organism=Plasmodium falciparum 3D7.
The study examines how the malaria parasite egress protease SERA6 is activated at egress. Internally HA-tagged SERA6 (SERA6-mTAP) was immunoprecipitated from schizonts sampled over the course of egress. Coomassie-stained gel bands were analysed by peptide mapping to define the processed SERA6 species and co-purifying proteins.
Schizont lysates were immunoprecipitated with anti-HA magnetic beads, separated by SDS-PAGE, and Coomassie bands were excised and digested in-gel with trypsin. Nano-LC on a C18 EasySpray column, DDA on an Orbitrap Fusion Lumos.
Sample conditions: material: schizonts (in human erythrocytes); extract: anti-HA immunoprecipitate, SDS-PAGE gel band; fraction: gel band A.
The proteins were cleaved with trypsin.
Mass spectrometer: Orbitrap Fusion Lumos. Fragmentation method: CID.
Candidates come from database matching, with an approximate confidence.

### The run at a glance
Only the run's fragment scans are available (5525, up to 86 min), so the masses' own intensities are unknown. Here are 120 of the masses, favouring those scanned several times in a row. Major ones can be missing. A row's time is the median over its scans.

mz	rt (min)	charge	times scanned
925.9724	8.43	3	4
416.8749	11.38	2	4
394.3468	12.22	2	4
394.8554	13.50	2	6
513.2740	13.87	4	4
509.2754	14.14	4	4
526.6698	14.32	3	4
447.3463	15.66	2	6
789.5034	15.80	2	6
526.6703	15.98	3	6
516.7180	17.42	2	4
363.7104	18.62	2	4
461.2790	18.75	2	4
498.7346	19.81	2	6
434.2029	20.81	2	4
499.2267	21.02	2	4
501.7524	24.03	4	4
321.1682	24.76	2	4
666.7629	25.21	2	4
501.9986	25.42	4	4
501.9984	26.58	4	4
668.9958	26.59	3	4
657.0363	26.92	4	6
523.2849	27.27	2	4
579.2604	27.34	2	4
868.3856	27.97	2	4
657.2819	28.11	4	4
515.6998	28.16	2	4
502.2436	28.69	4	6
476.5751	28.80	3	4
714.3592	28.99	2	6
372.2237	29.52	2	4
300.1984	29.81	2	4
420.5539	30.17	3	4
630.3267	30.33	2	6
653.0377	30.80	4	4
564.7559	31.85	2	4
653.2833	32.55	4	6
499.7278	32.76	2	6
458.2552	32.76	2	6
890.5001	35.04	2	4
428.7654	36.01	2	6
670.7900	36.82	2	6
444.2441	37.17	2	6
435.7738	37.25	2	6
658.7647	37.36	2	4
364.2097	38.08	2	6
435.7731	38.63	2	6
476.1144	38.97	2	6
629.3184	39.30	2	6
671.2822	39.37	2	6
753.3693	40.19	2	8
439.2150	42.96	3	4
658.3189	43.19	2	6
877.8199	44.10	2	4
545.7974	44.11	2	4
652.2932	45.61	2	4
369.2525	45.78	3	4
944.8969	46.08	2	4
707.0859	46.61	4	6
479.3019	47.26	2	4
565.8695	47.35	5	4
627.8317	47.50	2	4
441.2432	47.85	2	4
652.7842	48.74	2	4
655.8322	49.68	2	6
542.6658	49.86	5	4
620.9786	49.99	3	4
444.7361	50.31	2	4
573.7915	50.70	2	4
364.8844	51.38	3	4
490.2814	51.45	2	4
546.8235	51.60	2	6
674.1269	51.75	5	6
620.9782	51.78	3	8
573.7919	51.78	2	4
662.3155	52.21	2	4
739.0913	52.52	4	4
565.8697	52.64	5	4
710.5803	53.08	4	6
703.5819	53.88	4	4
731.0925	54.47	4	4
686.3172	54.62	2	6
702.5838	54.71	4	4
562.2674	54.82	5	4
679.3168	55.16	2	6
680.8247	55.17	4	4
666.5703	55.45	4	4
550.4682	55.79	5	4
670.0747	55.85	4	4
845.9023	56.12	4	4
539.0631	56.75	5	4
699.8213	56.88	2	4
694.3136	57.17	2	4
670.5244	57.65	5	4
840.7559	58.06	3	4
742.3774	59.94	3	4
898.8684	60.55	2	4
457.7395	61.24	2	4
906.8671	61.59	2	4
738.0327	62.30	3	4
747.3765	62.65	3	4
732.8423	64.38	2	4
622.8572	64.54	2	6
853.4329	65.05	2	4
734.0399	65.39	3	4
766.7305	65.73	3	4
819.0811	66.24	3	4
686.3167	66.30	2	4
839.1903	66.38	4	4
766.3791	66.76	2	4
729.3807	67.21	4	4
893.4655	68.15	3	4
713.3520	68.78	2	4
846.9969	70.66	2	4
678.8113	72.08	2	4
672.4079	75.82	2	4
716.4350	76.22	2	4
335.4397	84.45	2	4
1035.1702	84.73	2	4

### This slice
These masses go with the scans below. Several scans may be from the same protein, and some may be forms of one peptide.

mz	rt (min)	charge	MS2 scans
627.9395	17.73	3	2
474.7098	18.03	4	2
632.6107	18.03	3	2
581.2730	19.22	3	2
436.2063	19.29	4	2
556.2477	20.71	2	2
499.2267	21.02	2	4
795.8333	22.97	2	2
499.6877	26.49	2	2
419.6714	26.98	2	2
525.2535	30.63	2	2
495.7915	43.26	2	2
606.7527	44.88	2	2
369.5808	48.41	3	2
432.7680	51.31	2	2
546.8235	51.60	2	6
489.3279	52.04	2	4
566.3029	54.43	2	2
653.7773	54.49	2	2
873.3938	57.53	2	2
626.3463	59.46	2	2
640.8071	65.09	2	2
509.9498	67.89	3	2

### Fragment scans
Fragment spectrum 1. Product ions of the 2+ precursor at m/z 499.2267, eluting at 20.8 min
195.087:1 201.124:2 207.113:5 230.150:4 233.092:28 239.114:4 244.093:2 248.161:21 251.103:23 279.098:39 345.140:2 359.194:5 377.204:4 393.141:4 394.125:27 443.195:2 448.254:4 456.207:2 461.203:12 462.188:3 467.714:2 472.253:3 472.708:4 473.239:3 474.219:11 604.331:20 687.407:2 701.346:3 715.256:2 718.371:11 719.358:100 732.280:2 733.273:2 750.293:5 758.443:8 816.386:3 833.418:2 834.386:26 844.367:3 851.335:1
Ion assignments:
719.358: y6
279.098: b2
394.125: b3
834.386: y7
251.103: a2
248.161: y2
604.331: y5
474.219: y4-NH3
750.293: b6
359.194: y3-H2O
377.204: y3
230.150: y2-H2O
473.239: y4-H2O
701.346: y6-H2O
244.093: int NE
732.280: b6-H2O
345.140: int NET
733.273: b6-NH3
851.335: b7
Putative peptide: YDN(deam)INETK - 99%

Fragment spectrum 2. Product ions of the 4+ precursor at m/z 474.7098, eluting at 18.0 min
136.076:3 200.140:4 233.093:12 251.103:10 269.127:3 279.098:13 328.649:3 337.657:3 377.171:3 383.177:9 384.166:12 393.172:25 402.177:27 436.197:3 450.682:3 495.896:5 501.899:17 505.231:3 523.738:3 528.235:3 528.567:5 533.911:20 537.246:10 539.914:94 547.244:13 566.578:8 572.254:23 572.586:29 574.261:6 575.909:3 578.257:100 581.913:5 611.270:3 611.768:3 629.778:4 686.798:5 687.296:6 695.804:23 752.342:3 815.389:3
Ion assignments:
578.257: y14³⁺
539.914: y13³⁺
402.177: y6²⁺
393.172: y6-H2O²⁺
695.804: y11²⁺
501.899: y12³⁺
547.244: b9²⁺
279.098: b2
251.103: a2
537.246: y4
383.177: y9³⁺
574.261: y9²⁺
687.296: y11-NH3²⁺
686.798: y11-H2O²⁺
629.778: y10-H2O²⁺
436.197: y3
752.342: y12²⁺
328.649: y5-H2O²⁺
611.768: b10²⁺
337.657: y5²⁺
523.738: y8²⁺
136.076: immonium Y
450.682: y7-H2O²⁺
269.127: y4²⁺
Putative peptide: YDNINETKDEHTC(pam)SR - 70%; or another sequence or form - 30%

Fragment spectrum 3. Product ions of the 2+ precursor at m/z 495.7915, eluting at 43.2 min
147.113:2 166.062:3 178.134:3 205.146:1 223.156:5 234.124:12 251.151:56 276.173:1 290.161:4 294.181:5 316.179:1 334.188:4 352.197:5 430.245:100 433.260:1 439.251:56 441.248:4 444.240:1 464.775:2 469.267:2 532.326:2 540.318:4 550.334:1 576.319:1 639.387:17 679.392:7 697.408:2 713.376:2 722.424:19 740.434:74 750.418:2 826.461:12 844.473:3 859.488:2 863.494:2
Ion assignments:
430.245: y7-H2O²⁺
740.434: y6
439.251: y7²⁺
251.151: b2
722.424: y6-H2O
639.387: y5
826.461: b7-H2O
679.392: b6-H2O
294.181: y2
352.197: b3
223.156: a2
441.248: y3
540.318: y4
334.188: b3-H2O
844.473: b7
532.326: b5-H2O
859.488: y7-H2O
697.408: b6
147.113: y1
276.173: y2-H2O
550.334: b5
433.260: b4-H2O
Putative peptide: IHTVVFFK - 99%

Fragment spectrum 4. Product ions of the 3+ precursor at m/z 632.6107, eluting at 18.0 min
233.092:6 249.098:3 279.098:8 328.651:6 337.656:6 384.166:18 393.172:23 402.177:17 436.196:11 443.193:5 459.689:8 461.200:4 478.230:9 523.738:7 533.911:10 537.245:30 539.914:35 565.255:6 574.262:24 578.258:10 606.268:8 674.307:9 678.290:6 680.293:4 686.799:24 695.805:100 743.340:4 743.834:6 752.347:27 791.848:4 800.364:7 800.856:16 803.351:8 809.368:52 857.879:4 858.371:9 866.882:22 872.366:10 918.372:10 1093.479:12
Ion assignments:
695.805: y11²⁺
809.368: y13²⁺
539.914: y13³⁺
537.245: y4
752.347: y12²⁺
574.262: y9²⁺
686.799: y11-H2O²⁺
393.172: y6-H2O²⁺
866.882: y14²⁺
402.177: y6²⁺
800.856: y13-NH3²⁺
1093.479: b9
436.196: y3
578.258: y14³⁺
918.372: y7
674.307: y5
858.371: y14-NH3²⁺
459.689: y7²⁺
803.351: y6
279.098: b2
800.364: y13-H2O²⁺
523.738: y8²⁺
565.255: y9-H2O²⁺
337.656: y5²⁺
743.834: y12-NH3²⁺
328.651: y5-H2O²⁺
857.879: y14-H2O²⁺
680.293: b11²⁺
743.340: y12-H2O²⁺
Putative peptide: YDNINETKDEHTC(pam)SR - 70%; or another sequence or form - 30%

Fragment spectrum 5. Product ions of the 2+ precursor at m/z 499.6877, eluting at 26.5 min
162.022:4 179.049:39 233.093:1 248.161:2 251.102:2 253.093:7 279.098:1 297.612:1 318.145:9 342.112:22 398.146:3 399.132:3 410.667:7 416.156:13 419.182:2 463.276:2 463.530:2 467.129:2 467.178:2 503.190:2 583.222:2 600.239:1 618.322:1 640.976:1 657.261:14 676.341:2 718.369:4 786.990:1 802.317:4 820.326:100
Ion assignments:
820.326: b7
179.049: y1
342.112: y2
657.261: b6
416.156: b3
318.145: int PGY
410.667: b7²⁺
253.093: b2
802.317: b7-H2O
398.146: b3-H2O
399.132: y3
583.222: y5
251.102: int YS
503.190: b4
233.093: int YS-H2O
600.239: b5
Putative peptide: DHYSPGYC(cam) - 99%

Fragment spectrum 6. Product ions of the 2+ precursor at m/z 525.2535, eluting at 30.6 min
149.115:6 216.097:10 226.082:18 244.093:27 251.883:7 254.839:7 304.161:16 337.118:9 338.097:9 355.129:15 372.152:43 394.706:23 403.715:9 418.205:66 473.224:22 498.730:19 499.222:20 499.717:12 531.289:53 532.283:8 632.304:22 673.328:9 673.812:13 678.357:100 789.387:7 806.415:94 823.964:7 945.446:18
Ion assignments:
678.357: y5
806.415: y6
418.205: y3
531.289: y4
372.152: b3
244.093: b2
394.706: y6-H2O²⁺
632.304: b5
226.082: b2-H2O
304.161: y2
355.129: b3-NH3
216.097: a2
403.715: y6²⁺
789.387: y6-NH3
Putative peptide: NEQFLNER - 98%

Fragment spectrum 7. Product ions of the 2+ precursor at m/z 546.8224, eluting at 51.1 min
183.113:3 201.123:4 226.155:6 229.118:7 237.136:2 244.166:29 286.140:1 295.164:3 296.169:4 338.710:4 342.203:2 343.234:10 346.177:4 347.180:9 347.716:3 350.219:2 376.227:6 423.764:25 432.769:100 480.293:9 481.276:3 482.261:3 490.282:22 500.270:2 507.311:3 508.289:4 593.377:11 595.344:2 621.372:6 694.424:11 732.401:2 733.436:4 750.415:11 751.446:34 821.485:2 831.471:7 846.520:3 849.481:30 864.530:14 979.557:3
Ion assignments:
432.769: y8²⁺
751.446: y7
849.481: b8
244.166: y2
423.764: y8-H2O²⁺
490.282: y9²⁺
864.530: y8
750.415: b7
593.377: y5
694.424: y6
343.234: y3
480.293: y4
229.118: b2
831.471: b8-H2O
226.155: y2-H2O
376.227: y7²⁺
338.710: y6-H2O²⁺
201.123: a2
733.436: y7-H2O
482.261: b5-H2O
979.557: y9
481.276: y9-H2O²⁺
347.716: y6²⁺
846.520: y8-H2O
732.401: b7-H2O
350.219: int IHV
500.270: b5
821.485: a8
342.203: b3
237.136: int HV
595.344: b6-H2O
286.140: int DLG
Putative peptide: LDLGTIHVPK - 99%

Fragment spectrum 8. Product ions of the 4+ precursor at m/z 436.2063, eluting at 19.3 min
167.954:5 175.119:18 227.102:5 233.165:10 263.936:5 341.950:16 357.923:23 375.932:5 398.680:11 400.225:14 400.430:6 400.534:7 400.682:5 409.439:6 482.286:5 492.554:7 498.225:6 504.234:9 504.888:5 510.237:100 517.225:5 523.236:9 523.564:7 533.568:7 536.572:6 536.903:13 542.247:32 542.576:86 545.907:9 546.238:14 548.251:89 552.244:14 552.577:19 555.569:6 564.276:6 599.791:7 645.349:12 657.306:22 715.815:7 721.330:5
Ion assignments:
510.237: y12³⁺
548.251: y13³⁺
657.306: y10²⁺
599.791: y9²⁺
564.276: y8²⁺
721.330: y11²⁺
Putative peptide: VNSQDAEKYEEC(pam)KK - 30%; or another sequence or form - 70%

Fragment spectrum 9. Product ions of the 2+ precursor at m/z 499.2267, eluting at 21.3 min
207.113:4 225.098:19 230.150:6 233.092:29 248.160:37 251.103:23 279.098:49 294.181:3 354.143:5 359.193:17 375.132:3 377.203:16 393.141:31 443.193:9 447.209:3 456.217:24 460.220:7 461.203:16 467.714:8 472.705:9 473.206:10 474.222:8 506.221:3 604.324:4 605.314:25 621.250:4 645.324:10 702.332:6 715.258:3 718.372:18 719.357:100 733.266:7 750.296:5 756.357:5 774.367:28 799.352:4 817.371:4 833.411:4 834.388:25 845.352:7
The same precursor as scan 1. A modification may sit on another residue here, which would move the fragments between the two sites. The peaks in common include scan 1's b2, b6, y2, y3, y6 and y7.
Ion assignments:
719.357: y6
279.098: b2
248.160: y2
393.141: b3
605.314: y5
834.388: y7
251.103: a2
359.193: y3-H2O
377.203: y3
474.222: y4-H2O
733.266: b6-NH3
230.150: y2-H2O
702.332: y6-NH3
750.296: b6
621.250: b5
506.221: b4
375.132: b3-H2O
Putative peptide: YDNIN(deam)ETK - 98%

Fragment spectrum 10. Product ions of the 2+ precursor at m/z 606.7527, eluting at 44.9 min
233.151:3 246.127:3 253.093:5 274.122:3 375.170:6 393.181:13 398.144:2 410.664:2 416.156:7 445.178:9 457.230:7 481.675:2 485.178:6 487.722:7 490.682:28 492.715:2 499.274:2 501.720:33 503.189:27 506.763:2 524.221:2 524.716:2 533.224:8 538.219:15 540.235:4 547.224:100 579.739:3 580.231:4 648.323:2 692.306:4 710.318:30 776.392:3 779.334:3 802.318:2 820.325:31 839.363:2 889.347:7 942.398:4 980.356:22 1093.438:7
Against scan 5, this peptide measures about 214.13 Da heavier. Shared peaks include scan 5's b2, b3, b4, b7 and b7²⁺. Shifted by that mass: that scan's y1 to 393.181 (y3 here).
Ion assignments:
547.224: b9²⁺
820.325: b7
710.318: y6
490.682: b8²⁺
503.189: b4
980.356: b8
538.219: b9-H2O²⁺
393.181: y3
416.156: b3
1093.438: b9
375.170: y3-H2O
485.178: b4-H2O
253.093: b2
692.306: y6-H2O
540.235: y9-H2O²⁺
942.398: y8-H2O
274.122: int C(cam)L
233.151: y2
246.127: int C(cam)L-CO
779.334: y7-H2O
802.318: b7-H2O
410.664: b7²⁺
481.675: b8-H2O²⁺
398.144: b3-H2O
Putative peptide: DHYSPGYC(cam)LT - 99%

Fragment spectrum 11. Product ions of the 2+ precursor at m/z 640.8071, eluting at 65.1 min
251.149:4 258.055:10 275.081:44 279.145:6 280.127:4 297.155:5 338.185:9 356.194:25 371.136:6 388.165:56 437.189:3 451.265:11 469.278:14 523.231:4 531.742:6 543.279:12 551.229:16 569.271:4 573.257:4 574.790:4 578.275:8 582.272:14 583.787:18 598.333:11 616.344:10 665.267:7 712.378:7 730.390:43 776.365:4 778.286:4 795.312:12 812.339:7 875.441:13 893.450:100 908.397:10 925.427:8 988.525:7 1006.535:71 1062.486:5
Ion assignments:
893.450: y7
1006.535: y8
388.165: b3
275.081: b2
730.390: y6
356.194: y3
583.787: y9²⁺
551.229: b4
582.272: b9²⁺
469.278: y4
875.441: y7-H2O
795.312: b6-NH3
598.333: y5-H2O
451.265: y4-H2O
616.344: y5
908.397: b7-NH3
258.055: b2-NH3
338.185: y3-H2O
925.427: b7
712.378: y6-H2O
665.267: b5
812.339: b6
988.525: y8-H2O
371.136: b3-NH3
531.742: b8²⁺
1062.486: b8
523.231: b8-NH3²⁺
251.149: int IH
437.189: int C(cam)LY
Putative peptide: NC(cam)LYNFIHTV - 99%

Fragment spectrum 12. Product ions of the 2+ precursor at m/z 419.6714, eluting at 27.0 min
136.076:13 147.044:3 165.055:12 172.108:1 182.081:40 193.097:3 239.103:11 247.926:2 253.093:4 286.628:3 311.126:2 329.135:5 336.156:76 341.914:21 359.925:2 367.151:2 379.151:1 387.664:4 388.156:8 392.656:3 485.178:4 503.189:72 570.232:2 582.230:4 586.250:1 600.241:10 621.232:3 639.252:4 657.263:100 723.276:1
Relative to scan 5, the neutral mass is about 160.03 Da lighter. The peaks in common include that scan's b2, b4, b5 and b6. Shifted by that mass: that scan's y2 to 182.081 (y1 here), y3 to 239.103 (y2 here).
Ion assignments:
657.263: b6
336.156: y3
503.189: b4
182.081: y1
136.076: immonium Y
239.103: y2
600.241: b5
329.135: b6²⁺
639.252: b6-H2O
582.230: b5-H2O
253.093: b2
485.178: b4-H2O
586.250: y5
Putative peptide: DHYSPGY - 90%

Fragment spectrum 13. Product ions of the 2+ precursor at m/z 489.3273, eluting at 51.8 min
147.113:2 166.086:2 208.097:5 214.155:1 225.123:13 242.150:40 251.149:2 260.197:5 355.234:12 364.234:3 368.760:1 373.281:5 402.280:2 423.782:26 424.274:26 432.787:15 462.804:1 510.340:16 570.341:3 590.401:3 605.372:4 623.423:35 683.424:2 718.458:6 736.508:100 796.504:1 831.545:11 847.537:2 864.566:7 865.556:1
Ion assignments:
736.508: y6
242.150: b2
623.423: y5
424.274: y7-NH3²⁺
510.340: y4
432.787: y7²⁺
225.123: b2-NH3
355.234: b3
831.545: b7
864.566: y7
718.458: b6
373.281: y3
260.197: y2
605.372: b5
364.234: int ILH
847.537: y7-NH3
147.113: y1
251.149: int LH
214.155: a2
368.760: y6²⁺
Putative peptide: IQILHILK - 98%

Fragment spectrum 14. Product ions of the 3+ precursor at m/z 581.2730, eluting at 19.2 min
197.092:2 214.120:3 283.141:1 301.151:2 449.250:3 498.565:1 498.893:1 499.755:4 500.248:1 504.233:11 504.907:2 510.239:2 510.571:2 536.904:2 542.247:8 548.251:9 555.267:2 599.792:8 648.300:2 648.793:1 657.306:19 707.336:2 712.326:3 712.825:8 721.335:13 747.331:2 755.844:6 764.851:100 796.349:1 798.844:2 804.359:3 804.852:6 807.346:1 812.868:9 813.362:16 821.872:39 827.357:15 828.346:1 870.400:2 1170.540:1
Ion assignments:
764.851: y12²⁺
821.872: y13²⁺
657.306: y10²⁺
813.362: y13-NH3²⁺
721.335: y11²⁺
548.251: y13³⁺
812.868: y13-H2O²⁺
599.792: y9²⁺
712.825: y11-NH3²⁺
755.844: y12-H2O²⁺
499.755: y7²⁺
214.120: b2
449.250: y3
712.326: y11-H2O²⁺
707.336: y5
648.300: y10-H2O²⁺
197.092: b2-NH3
870.400: y6
301.151: b3
555.267: y8-H2O²⁺
510.571: y12³⁺ 13C
510.239: y12³⁺
283.141: b3-H2O
648.793: y10-NH3²⁺
Putative peptide: VNSQDAEKYEEC(cam)K(me)K - 50%; or VNSQDAEKYE(me)EC(cam)KK - 15%; or VNSQDAEKYEE(me)C(cam)KK - 15%; or another sequence or form - 20%

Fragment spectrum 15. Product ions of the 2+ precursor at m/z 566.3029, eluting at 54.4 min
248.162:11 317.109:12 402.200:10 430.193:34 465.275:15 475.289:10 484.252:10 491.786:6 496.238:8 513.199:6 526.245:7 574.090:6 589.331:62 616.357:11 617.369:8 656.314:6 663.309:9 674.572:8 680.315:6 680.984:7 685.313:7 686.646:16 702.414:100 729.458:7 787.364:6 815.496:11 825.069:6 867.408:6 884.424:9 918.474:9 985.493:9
Ion assignments:
702.414: y6
589.331: y5
430.193: b4
465.275: y8²⁺
317.109: b3
248.162: y2
815.496: y7
402.200: a4
475.289: y4
985.493: b9
526.245: b5-NH3
Putative peptide: DSNLLNNITK - 99%

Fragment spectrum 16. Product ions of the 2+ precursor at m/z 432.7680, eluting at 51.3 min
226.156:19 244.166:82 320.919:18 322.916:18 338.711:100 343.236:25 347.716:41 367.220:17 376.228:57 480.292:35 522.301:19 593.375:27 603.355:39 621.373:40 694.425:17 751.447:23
Relative to scan 7, this peptide measures about 228.11 Da lighter. Shared peaks include scan 7's y2, y3, y4, y5, y6, y6²⁺, y7 and y7²⁺. Moved by the same mass: that scan's b7 to 522.301 (b5 here), b8 to 621.373 (b6 here).
Ion assignments:
338.711: y6-H2O²⁺
244.166: y2
376.228: y7²⁺
347.716: y6²⁺
621.373: b6
603.355: b6-H2O
480.292: y4
593.375: y5
343.236: y3
751.447: y7
522.301: b5
226.156: y2-H2O
367.220: y7-H2O²⁺
694.425: y6
Putative peptide: LGTIHVPK - 99%

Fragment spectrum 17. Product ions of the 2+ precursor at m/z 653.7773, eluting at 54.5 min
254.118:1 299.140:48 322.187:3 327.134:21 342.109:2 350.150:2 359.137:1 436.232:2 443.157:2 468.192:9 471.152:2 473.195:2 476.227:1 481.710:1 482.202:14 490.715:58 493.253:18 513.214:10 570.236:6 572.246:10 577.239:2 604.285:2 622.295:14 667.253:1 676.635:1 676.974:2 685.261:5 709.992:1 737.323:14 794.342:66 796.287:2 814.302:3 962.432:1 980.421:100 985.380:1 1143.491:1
Ion assignments:
980.421: y8
794.342: y7
490.715: y8²⁺
299.140: a2
327.134: b2
493.253: y4
482.202: y8-NH3²⁺
737.323: y6
622.295: y5
513.214: b3
572.246: y9²⁺
570.236: b4
685.261: b5
814.302: b6
322.187: y2
436.232: y3
796.287: b6-H2O
604.285: y5-H2O
350.150: int YW
359.137: int WGD
1143.491: y9
481.710: y8-H2O²⁺
667.253: b5-H2O
476.227: y4-NH3
985.380: b8
Putative peptide: YYWGDEGNFR - 99%

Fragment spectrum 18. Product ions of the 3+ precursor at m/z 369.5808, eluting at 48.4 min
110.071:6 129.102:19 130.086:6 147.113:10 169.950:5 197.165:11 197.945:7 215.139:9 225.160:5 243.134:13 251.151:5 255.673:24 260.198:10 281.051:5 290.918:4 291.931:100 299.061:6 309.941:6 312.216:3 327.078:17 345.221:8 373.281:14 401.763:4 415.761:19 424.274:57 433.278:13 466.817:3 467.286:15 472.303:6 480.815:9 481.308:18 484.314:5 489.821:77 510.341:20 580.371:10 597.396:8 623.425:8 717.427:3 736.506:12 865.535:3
Compared with scan 13, the neutral mass is about 129.08 Da heavier. Shared peaks include that scan's y1, y2, y3, y4, y5 and y6. Shifted by that mass: scan 13's b3 to 484.314 (b4 here).
Ion assignments:
489.821: y8²⁺
424.274: b7²⁺
255.673: y4²⁺
510.341: y4
415.761: b7-NH3²⁺
129.102: y1-H2O
481.308: y8-NH3²⁺
467.286: b4-NH3
373.281: y3
243.134: int IQ(deam)
433.278: y7²⁺
736.506: y6
147.113: y1
580.371: b5-NH3
260.198: y2
215.139: int IQ(deam)-CO
480.815: b8²⁺
623.425: y5
597.396: b5
130.086: y1-NH3
472.303: b8-NH3²⁺
110.071: immonium H
225.160: b2-NH3
251.151: int LH
484.314: b4
312.216: y5²⁺
717.427: b6-NH3
Putative peptide: KIQ(deam)ILHILK - 98%

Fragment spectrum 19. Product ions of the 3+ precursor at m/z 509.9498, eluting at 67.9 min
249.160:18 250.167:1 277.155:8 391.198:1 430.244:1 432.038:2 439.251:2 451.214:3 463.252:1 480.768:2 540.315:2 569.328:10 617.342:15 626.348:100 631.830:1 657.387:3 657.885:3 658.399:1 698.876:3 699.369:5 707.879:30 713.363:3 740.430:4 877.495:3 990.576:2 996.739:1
Compared with scan 3, this peptide measures about 537.26 Da heavier. Shared peaks include scan 3's y4, y6 and y7²⁺.
Ion assignments:
626.348: y10²⁺
707.879: y11²⁺
249.160: a2
617.342: y10-H2O²⁺
569.328: y9²⁺
277.155: b2
699.369: y11-NH3²⁺
740.430: y6
877.495: y7
698.876: y11-H2O²⁺
540.315: y4
439.251: y7²⁺
990.576: y8
430.244: y7-H2O²⁺
391.198: b3
Putative peptide: LYNFIHTVVFFK - 99%

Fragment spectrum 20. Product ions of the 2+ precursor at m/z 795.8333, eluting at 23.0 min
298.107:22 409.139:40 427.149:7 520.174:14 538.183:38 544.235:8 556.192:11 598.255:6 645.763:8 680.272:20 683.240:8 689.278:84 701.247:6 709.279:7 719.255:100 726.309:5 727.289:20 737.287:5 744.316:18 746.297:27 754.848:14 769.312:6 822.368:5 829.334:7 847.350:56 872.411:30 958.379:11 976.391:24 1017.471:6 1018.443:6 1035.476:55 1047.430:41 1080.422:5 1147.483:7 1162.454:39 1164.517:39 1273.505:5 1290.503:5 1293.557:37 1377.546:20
Ion assignments:
719.255: y5
689.278: y11²⁺
847.350: y6
1035.476: b9
1047.430: y8
409.139: y3-H2O
1162.454: y9
1164.517: b10
538.183: y4-H2O
1293.557: b11
872.411: b8
746.297: y12²⁺
976.391: y7
298.107: y2
680.272: y11-H2O²⁺
1377.546: y11
727.289: b7-NH3
744.316: b7
958.379: y7-H2O
556.192: y4
544.235: b5
645.763: y10²⁺
1147.483: b10-NH3
427.149: y3
829.334: y6-H2O
701.247: y5-H2O
1017.471: b9-H2O
1018.443: b9-NH3
737.287: y12-H2O²⁺
726.309: b7-H2O
Putative peptide: VNSQDAEKYEEC(triox)K - 90%

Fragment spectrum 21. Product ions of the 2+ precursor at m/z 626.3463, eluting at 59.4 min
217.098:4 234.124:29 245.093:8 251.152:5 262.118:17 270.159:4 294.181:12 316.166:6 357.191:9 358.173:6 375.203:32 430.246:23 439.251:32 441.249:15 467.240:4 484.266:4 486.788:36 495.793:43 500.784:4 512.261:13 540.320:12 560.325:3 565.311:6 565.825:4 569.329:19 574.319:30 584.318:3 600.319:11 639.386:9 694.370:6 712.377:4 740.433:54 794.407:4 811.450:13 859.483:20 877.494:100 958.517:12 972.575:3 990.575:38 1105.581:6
Against scan 3, this peptide measures about 261.11 Da heavier. Shared peaks include scan 3's y2, y3, y4, y5, y6 and y7²⁺. Shifted by that mass: that scan's b2 to 512.261 (b4 here), b5 to 811.450 (b7 here), b6 to 958.517 (b8 here), b7 to 1105.581 (b9 here).
Ion assignments:
877.494: y7
740.433: y6
495.793: y8²⁺
990.575: y8
486.788: y8-H2O²⁺
375.203: b3
439.251: y7²⁺
234.124: a2
430.246: y7-H2O²⁺
859.483: y7-H2O
569.329: y9²⁺
262.118: b2
441.249: y3
811.450: b7
512.261: b4
958.517: b8
540.320: y4
294.181: y2
357.191: b3-H2O
639.386: y5
245.093: b2-NH3
694.370: b6-H2O
358.173: b3-NH3
1105.581: b9
251.152: int IH
484.266: a4
712.377: b6
560.325: y9-H2O²⁺
972.575: y8-H2O
Putative peptide: NFIHTVVFFK - 99%

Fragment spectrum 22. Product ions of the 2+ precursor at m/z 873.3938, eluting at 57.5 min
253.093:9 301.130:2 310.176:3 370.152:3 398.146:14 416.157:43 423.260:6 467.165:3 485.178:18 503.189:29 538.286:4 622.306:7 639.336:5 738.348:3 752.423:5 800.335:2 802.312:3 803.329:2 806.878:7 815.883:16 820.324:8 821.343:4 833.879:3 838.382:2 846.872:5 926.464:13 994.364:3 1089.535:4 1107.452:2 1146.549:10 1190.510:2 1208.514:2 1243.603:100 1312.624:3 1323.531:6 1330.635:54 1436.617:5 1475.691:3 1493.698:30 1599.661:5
Relative to scan 10, this peptide measures about 533.28 Da heavier. Recurring here: that scan's b2, b3, b4 and b7. Shifted by that mass: scan 10's y3 to 926.464 (y7 here), y6 to 1243.603 (y10 here).
Ion assignments:
1243.603: y10
1330.635: y11
416.157: b3
1493.698: y12
503.189: b4
485.178: b4-H2O
815.883: y13²⁺
398.146: b3-H2O
926.464: y7
1146.549: y9
253.093: b2
820.324: b7
622.306: y10²⁺
806.878: y13-H2O²⁺
1323.531: b11
423.260: y3
1436.617: b12
639.336: y5
752.423: y6
538.286: y4
1089.535: y8
310.176: y2
802.312: b7-H2O
1312.624: y11-H2O
1475.691: y12-H2O
994.364: b8
738.348: y12-H2O²⁺
1208.514: b10
1107.452: b9
800.335: b13²⁺
301.130: int HY
Putative peptide: DHYSPGYC(pam)LTDLYK - 90%

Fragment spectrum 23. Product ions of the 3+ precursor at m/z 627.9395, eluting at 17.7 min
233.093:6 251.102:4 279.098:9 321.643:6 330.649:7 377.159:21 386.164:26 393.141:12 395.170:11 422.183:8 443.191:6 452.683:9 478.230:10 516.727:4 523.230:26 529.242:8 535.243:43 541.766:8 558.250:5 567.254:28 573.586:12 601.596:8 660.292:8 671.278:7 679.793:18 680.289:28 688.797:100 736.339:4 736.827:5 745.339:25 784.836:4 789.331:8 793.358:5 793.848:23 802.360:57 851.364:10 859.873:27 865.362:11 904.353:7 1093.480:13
Ion assignments:
688.797: y11²⁺
802.360: y13²⁺
535.243: y13³⁺
567.254: y9²⁺
680.289: b11²⁺
859.873: y14²⁺
523.230: y4
386.164: y6-H2O²⁺
745.339: y12²⁺
793.848: y13-NH3²⁺
679.793: y11-H2O²⁺
1093.480: b9
393.141: b3
573.586: y14³⁺
395.170: y6²⁺
851.364: y14-NH3²⁺
279.098: b2
452.683: y7²⁺
789.331: y6
660.292: y5
422.183: y3
904.353: y7
330.649: y5²⁺
321.643: y5-H2O²⁺
558.250: y9-H2O²⁺
793.358: y13-H2O²⁺
736.827: y12-NH3²⁺
516.727: y8²⁺
736.339: y12-H2O²⁺
251.102: a2
Putative peptide: YDNINETKDEHTC(cam)SR - 99%

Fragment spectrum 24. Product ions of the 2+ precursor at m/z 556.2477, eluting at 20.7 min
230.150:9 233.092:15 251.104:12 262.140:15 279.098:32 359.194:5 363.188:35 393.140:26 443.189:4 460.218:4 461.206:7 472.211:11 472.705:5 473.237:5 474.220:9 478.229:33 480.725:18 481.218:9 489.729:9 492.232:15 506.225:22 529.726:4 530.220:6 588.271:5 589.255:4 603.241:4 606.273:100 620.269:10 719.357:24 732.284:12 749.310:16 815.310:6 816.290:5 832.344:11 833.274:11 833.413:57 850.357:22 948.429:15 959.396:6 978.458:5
Against scan 9, this peptide measures about 114.04 Da heavier. Recurring here: that scan's b2, b3 and b4. Moved by the same mass: scan 9's y5 to 719.357 (y6 here), y7 to 948.429 (y8 here).
Ion assignments:
606.273: y5
363.188: y3
478.229: a4
279.098: b2
393.140: b3
719.357: y6
850.357: b7
506.225: b4
480.725: b8-H2O²⁺
749.310: b6
262.140: y2
492.232: y4
948.429: y8
251.104: a2
732.284: b6-NH3
832.344: b7-H2O
620.269: b5
481.218: b8-NH3²⁺
489.729: b8²⁺
474.220: y4-H2O
230.150: int TK
978.458: b8
473.237: int NETK
359.194: int ETK
603.241: b5-NH3
Putative peptide: YDNINETKD - 99%

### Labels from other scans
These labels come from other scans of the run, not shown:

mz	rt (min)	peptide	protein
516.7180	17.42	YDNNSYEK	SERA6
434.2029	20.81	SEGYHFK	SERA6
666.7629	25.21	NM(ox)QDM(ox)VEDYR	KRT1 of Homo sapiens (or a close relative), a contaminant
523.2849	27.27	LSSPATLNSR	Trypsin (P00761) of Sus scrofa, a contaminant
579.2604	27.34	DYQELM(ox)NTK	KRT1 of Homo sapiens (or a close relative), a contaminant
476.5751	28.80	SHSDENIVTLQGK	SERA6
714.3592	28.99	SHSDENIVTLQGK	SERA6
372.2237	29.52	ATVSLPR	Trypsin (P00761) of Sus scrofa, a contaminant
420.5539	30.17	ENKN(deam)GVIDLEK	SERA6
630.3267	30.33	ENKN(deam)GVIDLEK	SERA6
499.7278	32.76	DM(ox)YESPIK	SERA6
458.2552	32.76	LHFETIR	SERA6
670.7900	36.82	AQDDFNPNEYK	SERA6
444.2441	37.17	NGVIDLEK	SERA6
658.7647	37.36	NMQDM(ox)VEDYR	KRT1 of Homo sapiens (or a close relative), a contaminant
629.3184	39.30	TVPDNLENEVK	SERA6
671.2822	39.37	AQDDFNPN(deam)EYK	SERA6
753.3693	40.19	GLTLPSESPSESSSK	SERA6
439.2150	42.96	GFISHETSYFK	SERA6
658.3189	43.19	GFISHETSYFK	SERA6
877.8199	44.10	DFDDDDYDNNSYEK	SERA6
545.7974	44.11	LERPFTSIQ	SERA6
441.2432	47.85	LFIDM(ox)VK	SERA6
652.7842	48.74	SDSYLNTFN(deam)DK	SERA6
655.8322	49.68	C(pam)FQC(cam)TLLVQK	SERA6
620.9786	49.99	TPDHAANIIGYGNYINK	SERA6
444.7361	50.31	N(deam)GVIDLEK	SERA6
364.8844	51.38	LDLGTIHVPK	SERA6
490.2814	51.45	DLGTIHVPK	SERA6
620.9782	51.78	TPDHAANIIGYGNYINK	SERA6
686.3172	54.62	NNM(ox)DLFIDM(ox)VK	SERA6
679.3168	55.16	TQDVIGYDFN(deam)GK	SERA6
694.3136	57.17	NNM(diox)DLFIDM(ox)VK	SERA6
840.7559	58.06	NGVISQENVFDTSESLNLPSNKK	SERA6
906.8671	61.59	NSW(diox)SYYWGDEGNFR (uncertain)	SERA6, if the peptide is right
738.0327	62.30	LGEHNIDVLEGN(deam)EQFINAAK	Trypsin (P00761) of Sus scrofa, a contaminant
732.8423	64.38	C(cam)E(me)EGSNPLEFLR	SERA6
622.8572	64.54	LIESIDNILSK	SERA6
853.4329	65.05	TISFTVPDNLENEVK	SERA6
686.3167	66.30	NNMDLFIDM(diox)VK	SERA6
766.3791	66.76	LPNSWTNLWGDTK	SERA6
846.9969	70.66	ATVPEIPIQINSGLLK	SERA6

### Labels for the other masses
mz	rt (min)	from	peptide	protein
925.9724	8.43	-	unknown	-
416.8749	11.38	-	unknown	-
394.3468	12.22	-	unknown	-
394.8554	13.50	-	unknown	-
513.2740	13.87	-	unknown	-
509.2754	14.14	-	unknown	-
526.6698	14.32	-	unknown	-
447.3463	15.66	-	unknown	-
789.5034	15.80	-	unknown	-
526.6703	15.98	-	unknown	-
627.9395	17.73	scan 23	YDNINETKDEHTC(cam)SR	SERA6
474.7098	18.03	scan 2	YDNINETKDEHTC(pam)SR (uncertain)	SERA6, if the peptide is right
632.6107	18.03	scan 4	YDNINETKDEHTC(pam)SR (uncertain)	SERA6, if the peptide is right
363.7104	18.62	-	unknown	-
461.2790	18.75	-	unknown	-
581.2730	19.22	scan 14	VNSQDAEKYEEC(cam)K(me)K (site uncertain)	SERA6
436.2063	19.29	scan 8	VNSQDAEKYEEC(pam)KK (only a guess)	SERA6, if the peptide is right
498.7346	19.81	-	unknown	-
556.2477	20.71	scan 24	YDNINETKD	SERA6
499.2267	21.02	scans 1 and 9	YDN(deam)INETK	SERA6
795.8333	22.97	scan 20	VNSQDAEKYEEC(triox)K	SERA6
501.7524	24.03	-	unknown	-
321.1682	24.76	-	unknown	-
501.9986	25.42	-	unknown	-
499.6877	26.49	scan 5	DHYSPGYC(cam)	SERA6
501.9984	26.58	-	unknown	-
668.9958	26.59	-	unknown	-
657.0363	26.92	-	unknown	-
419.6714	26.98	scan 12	DHYSPGY	SERA6
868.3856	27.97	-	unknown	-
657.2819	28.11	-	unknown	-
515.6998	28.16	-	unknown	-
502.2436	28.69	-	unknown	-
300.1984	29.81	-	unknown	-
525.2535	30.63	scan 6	NEQFLNER	CLAG3.1 (or a close relative)
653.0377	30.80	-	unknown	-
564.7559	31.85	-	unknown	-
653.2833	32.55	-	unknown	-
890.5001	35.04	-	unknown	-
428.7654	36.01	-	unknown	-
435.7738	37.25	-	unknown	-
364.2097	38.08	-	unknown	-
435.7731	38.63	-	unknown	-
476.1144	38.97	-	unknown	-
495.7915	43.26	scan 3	IHTVVFFK	SERA6
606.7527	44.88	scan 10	DHYSPGYC(cam)LT	SERA6
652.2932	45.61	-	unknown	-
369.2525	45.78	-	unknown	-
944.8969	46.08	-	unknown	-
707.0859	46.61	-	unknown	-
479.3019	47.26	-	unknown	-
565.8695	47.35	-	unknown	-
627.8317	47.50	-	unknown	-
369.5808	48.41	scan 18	KIQ(deam)ILHILK	SERA6
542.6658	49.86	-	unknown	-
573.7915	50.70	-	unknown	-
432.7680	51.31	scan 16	LGTIHVPK	SERA6
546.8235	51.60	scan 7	LDLGTIHVPK	SERA6
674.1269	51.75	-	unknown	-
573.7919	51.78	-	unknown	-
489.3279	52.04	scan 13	IQILHILK	SERA6
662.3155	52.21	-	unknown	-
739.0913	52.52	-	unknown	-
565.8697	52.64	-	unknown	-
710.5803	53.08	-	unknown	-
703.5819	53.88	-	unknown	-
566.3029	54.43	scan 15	DSNLLNNITK	CLAG3.1 (or a close relative)
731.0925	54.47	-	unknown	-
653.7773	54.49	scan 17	YYWGDEGNFR	SERA6
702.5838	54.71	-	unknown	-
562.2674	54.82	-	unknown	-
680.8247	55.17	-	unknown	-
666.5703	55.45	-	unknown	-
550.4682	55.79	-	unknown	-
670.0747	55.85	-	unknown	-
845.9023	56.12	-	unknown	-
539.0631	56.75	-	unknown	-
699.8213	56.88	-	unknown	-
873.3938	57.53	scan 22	DHYSPGYC(pam)LTDLYK	SERA6
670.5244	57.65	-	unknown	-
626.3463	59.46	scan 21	NFIHTVVFFK	SERA6
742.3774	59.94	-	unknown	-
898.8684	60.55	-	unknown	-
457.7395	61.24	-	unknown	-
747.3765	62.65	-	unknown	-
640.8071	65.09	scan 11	NC(cam)LYNFIHTV	SERA6
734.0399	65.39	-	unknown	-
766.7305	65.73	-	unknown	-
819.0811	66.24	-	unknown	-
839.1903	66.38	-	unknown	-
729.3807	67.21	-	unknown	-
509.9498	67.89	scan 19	LYNFIHTVVFFK	SERA6
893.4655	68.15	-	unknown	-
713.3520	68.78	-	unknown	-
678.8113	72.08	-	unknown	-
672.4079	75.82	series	likely an ethoxylated polymer, one of a series with steps of C2H4O	-
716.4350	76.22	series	likely an ethoxylated polymer, one of a series with steps of C2H4O	-
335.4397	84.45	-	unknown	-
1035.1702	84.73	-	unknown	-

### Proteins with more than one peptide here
- Scans 1, 3, 5, 7, 9, 10, 11, 12, 13, 14, 16, 17, 18, 19, 20, 21, 22, 23 and 24: 18 peptides of Serine-repeat antigen protein 6 (SERA6, Q9TY96). These scans cover residues 839-848, 856-879, 948-956, 970-998 and 1009-1022 of its 1031 residues. Scans 2, 4 and 8 may belong here too.
- Scans 6 and 15: 2 peptides of Cytoadherence-linked asexual protein 3.1 (CLAG3.1, O77310). These scans cover residues 532-541 and 1340-1347 of its 1417 residues. Each could also come from a close relative.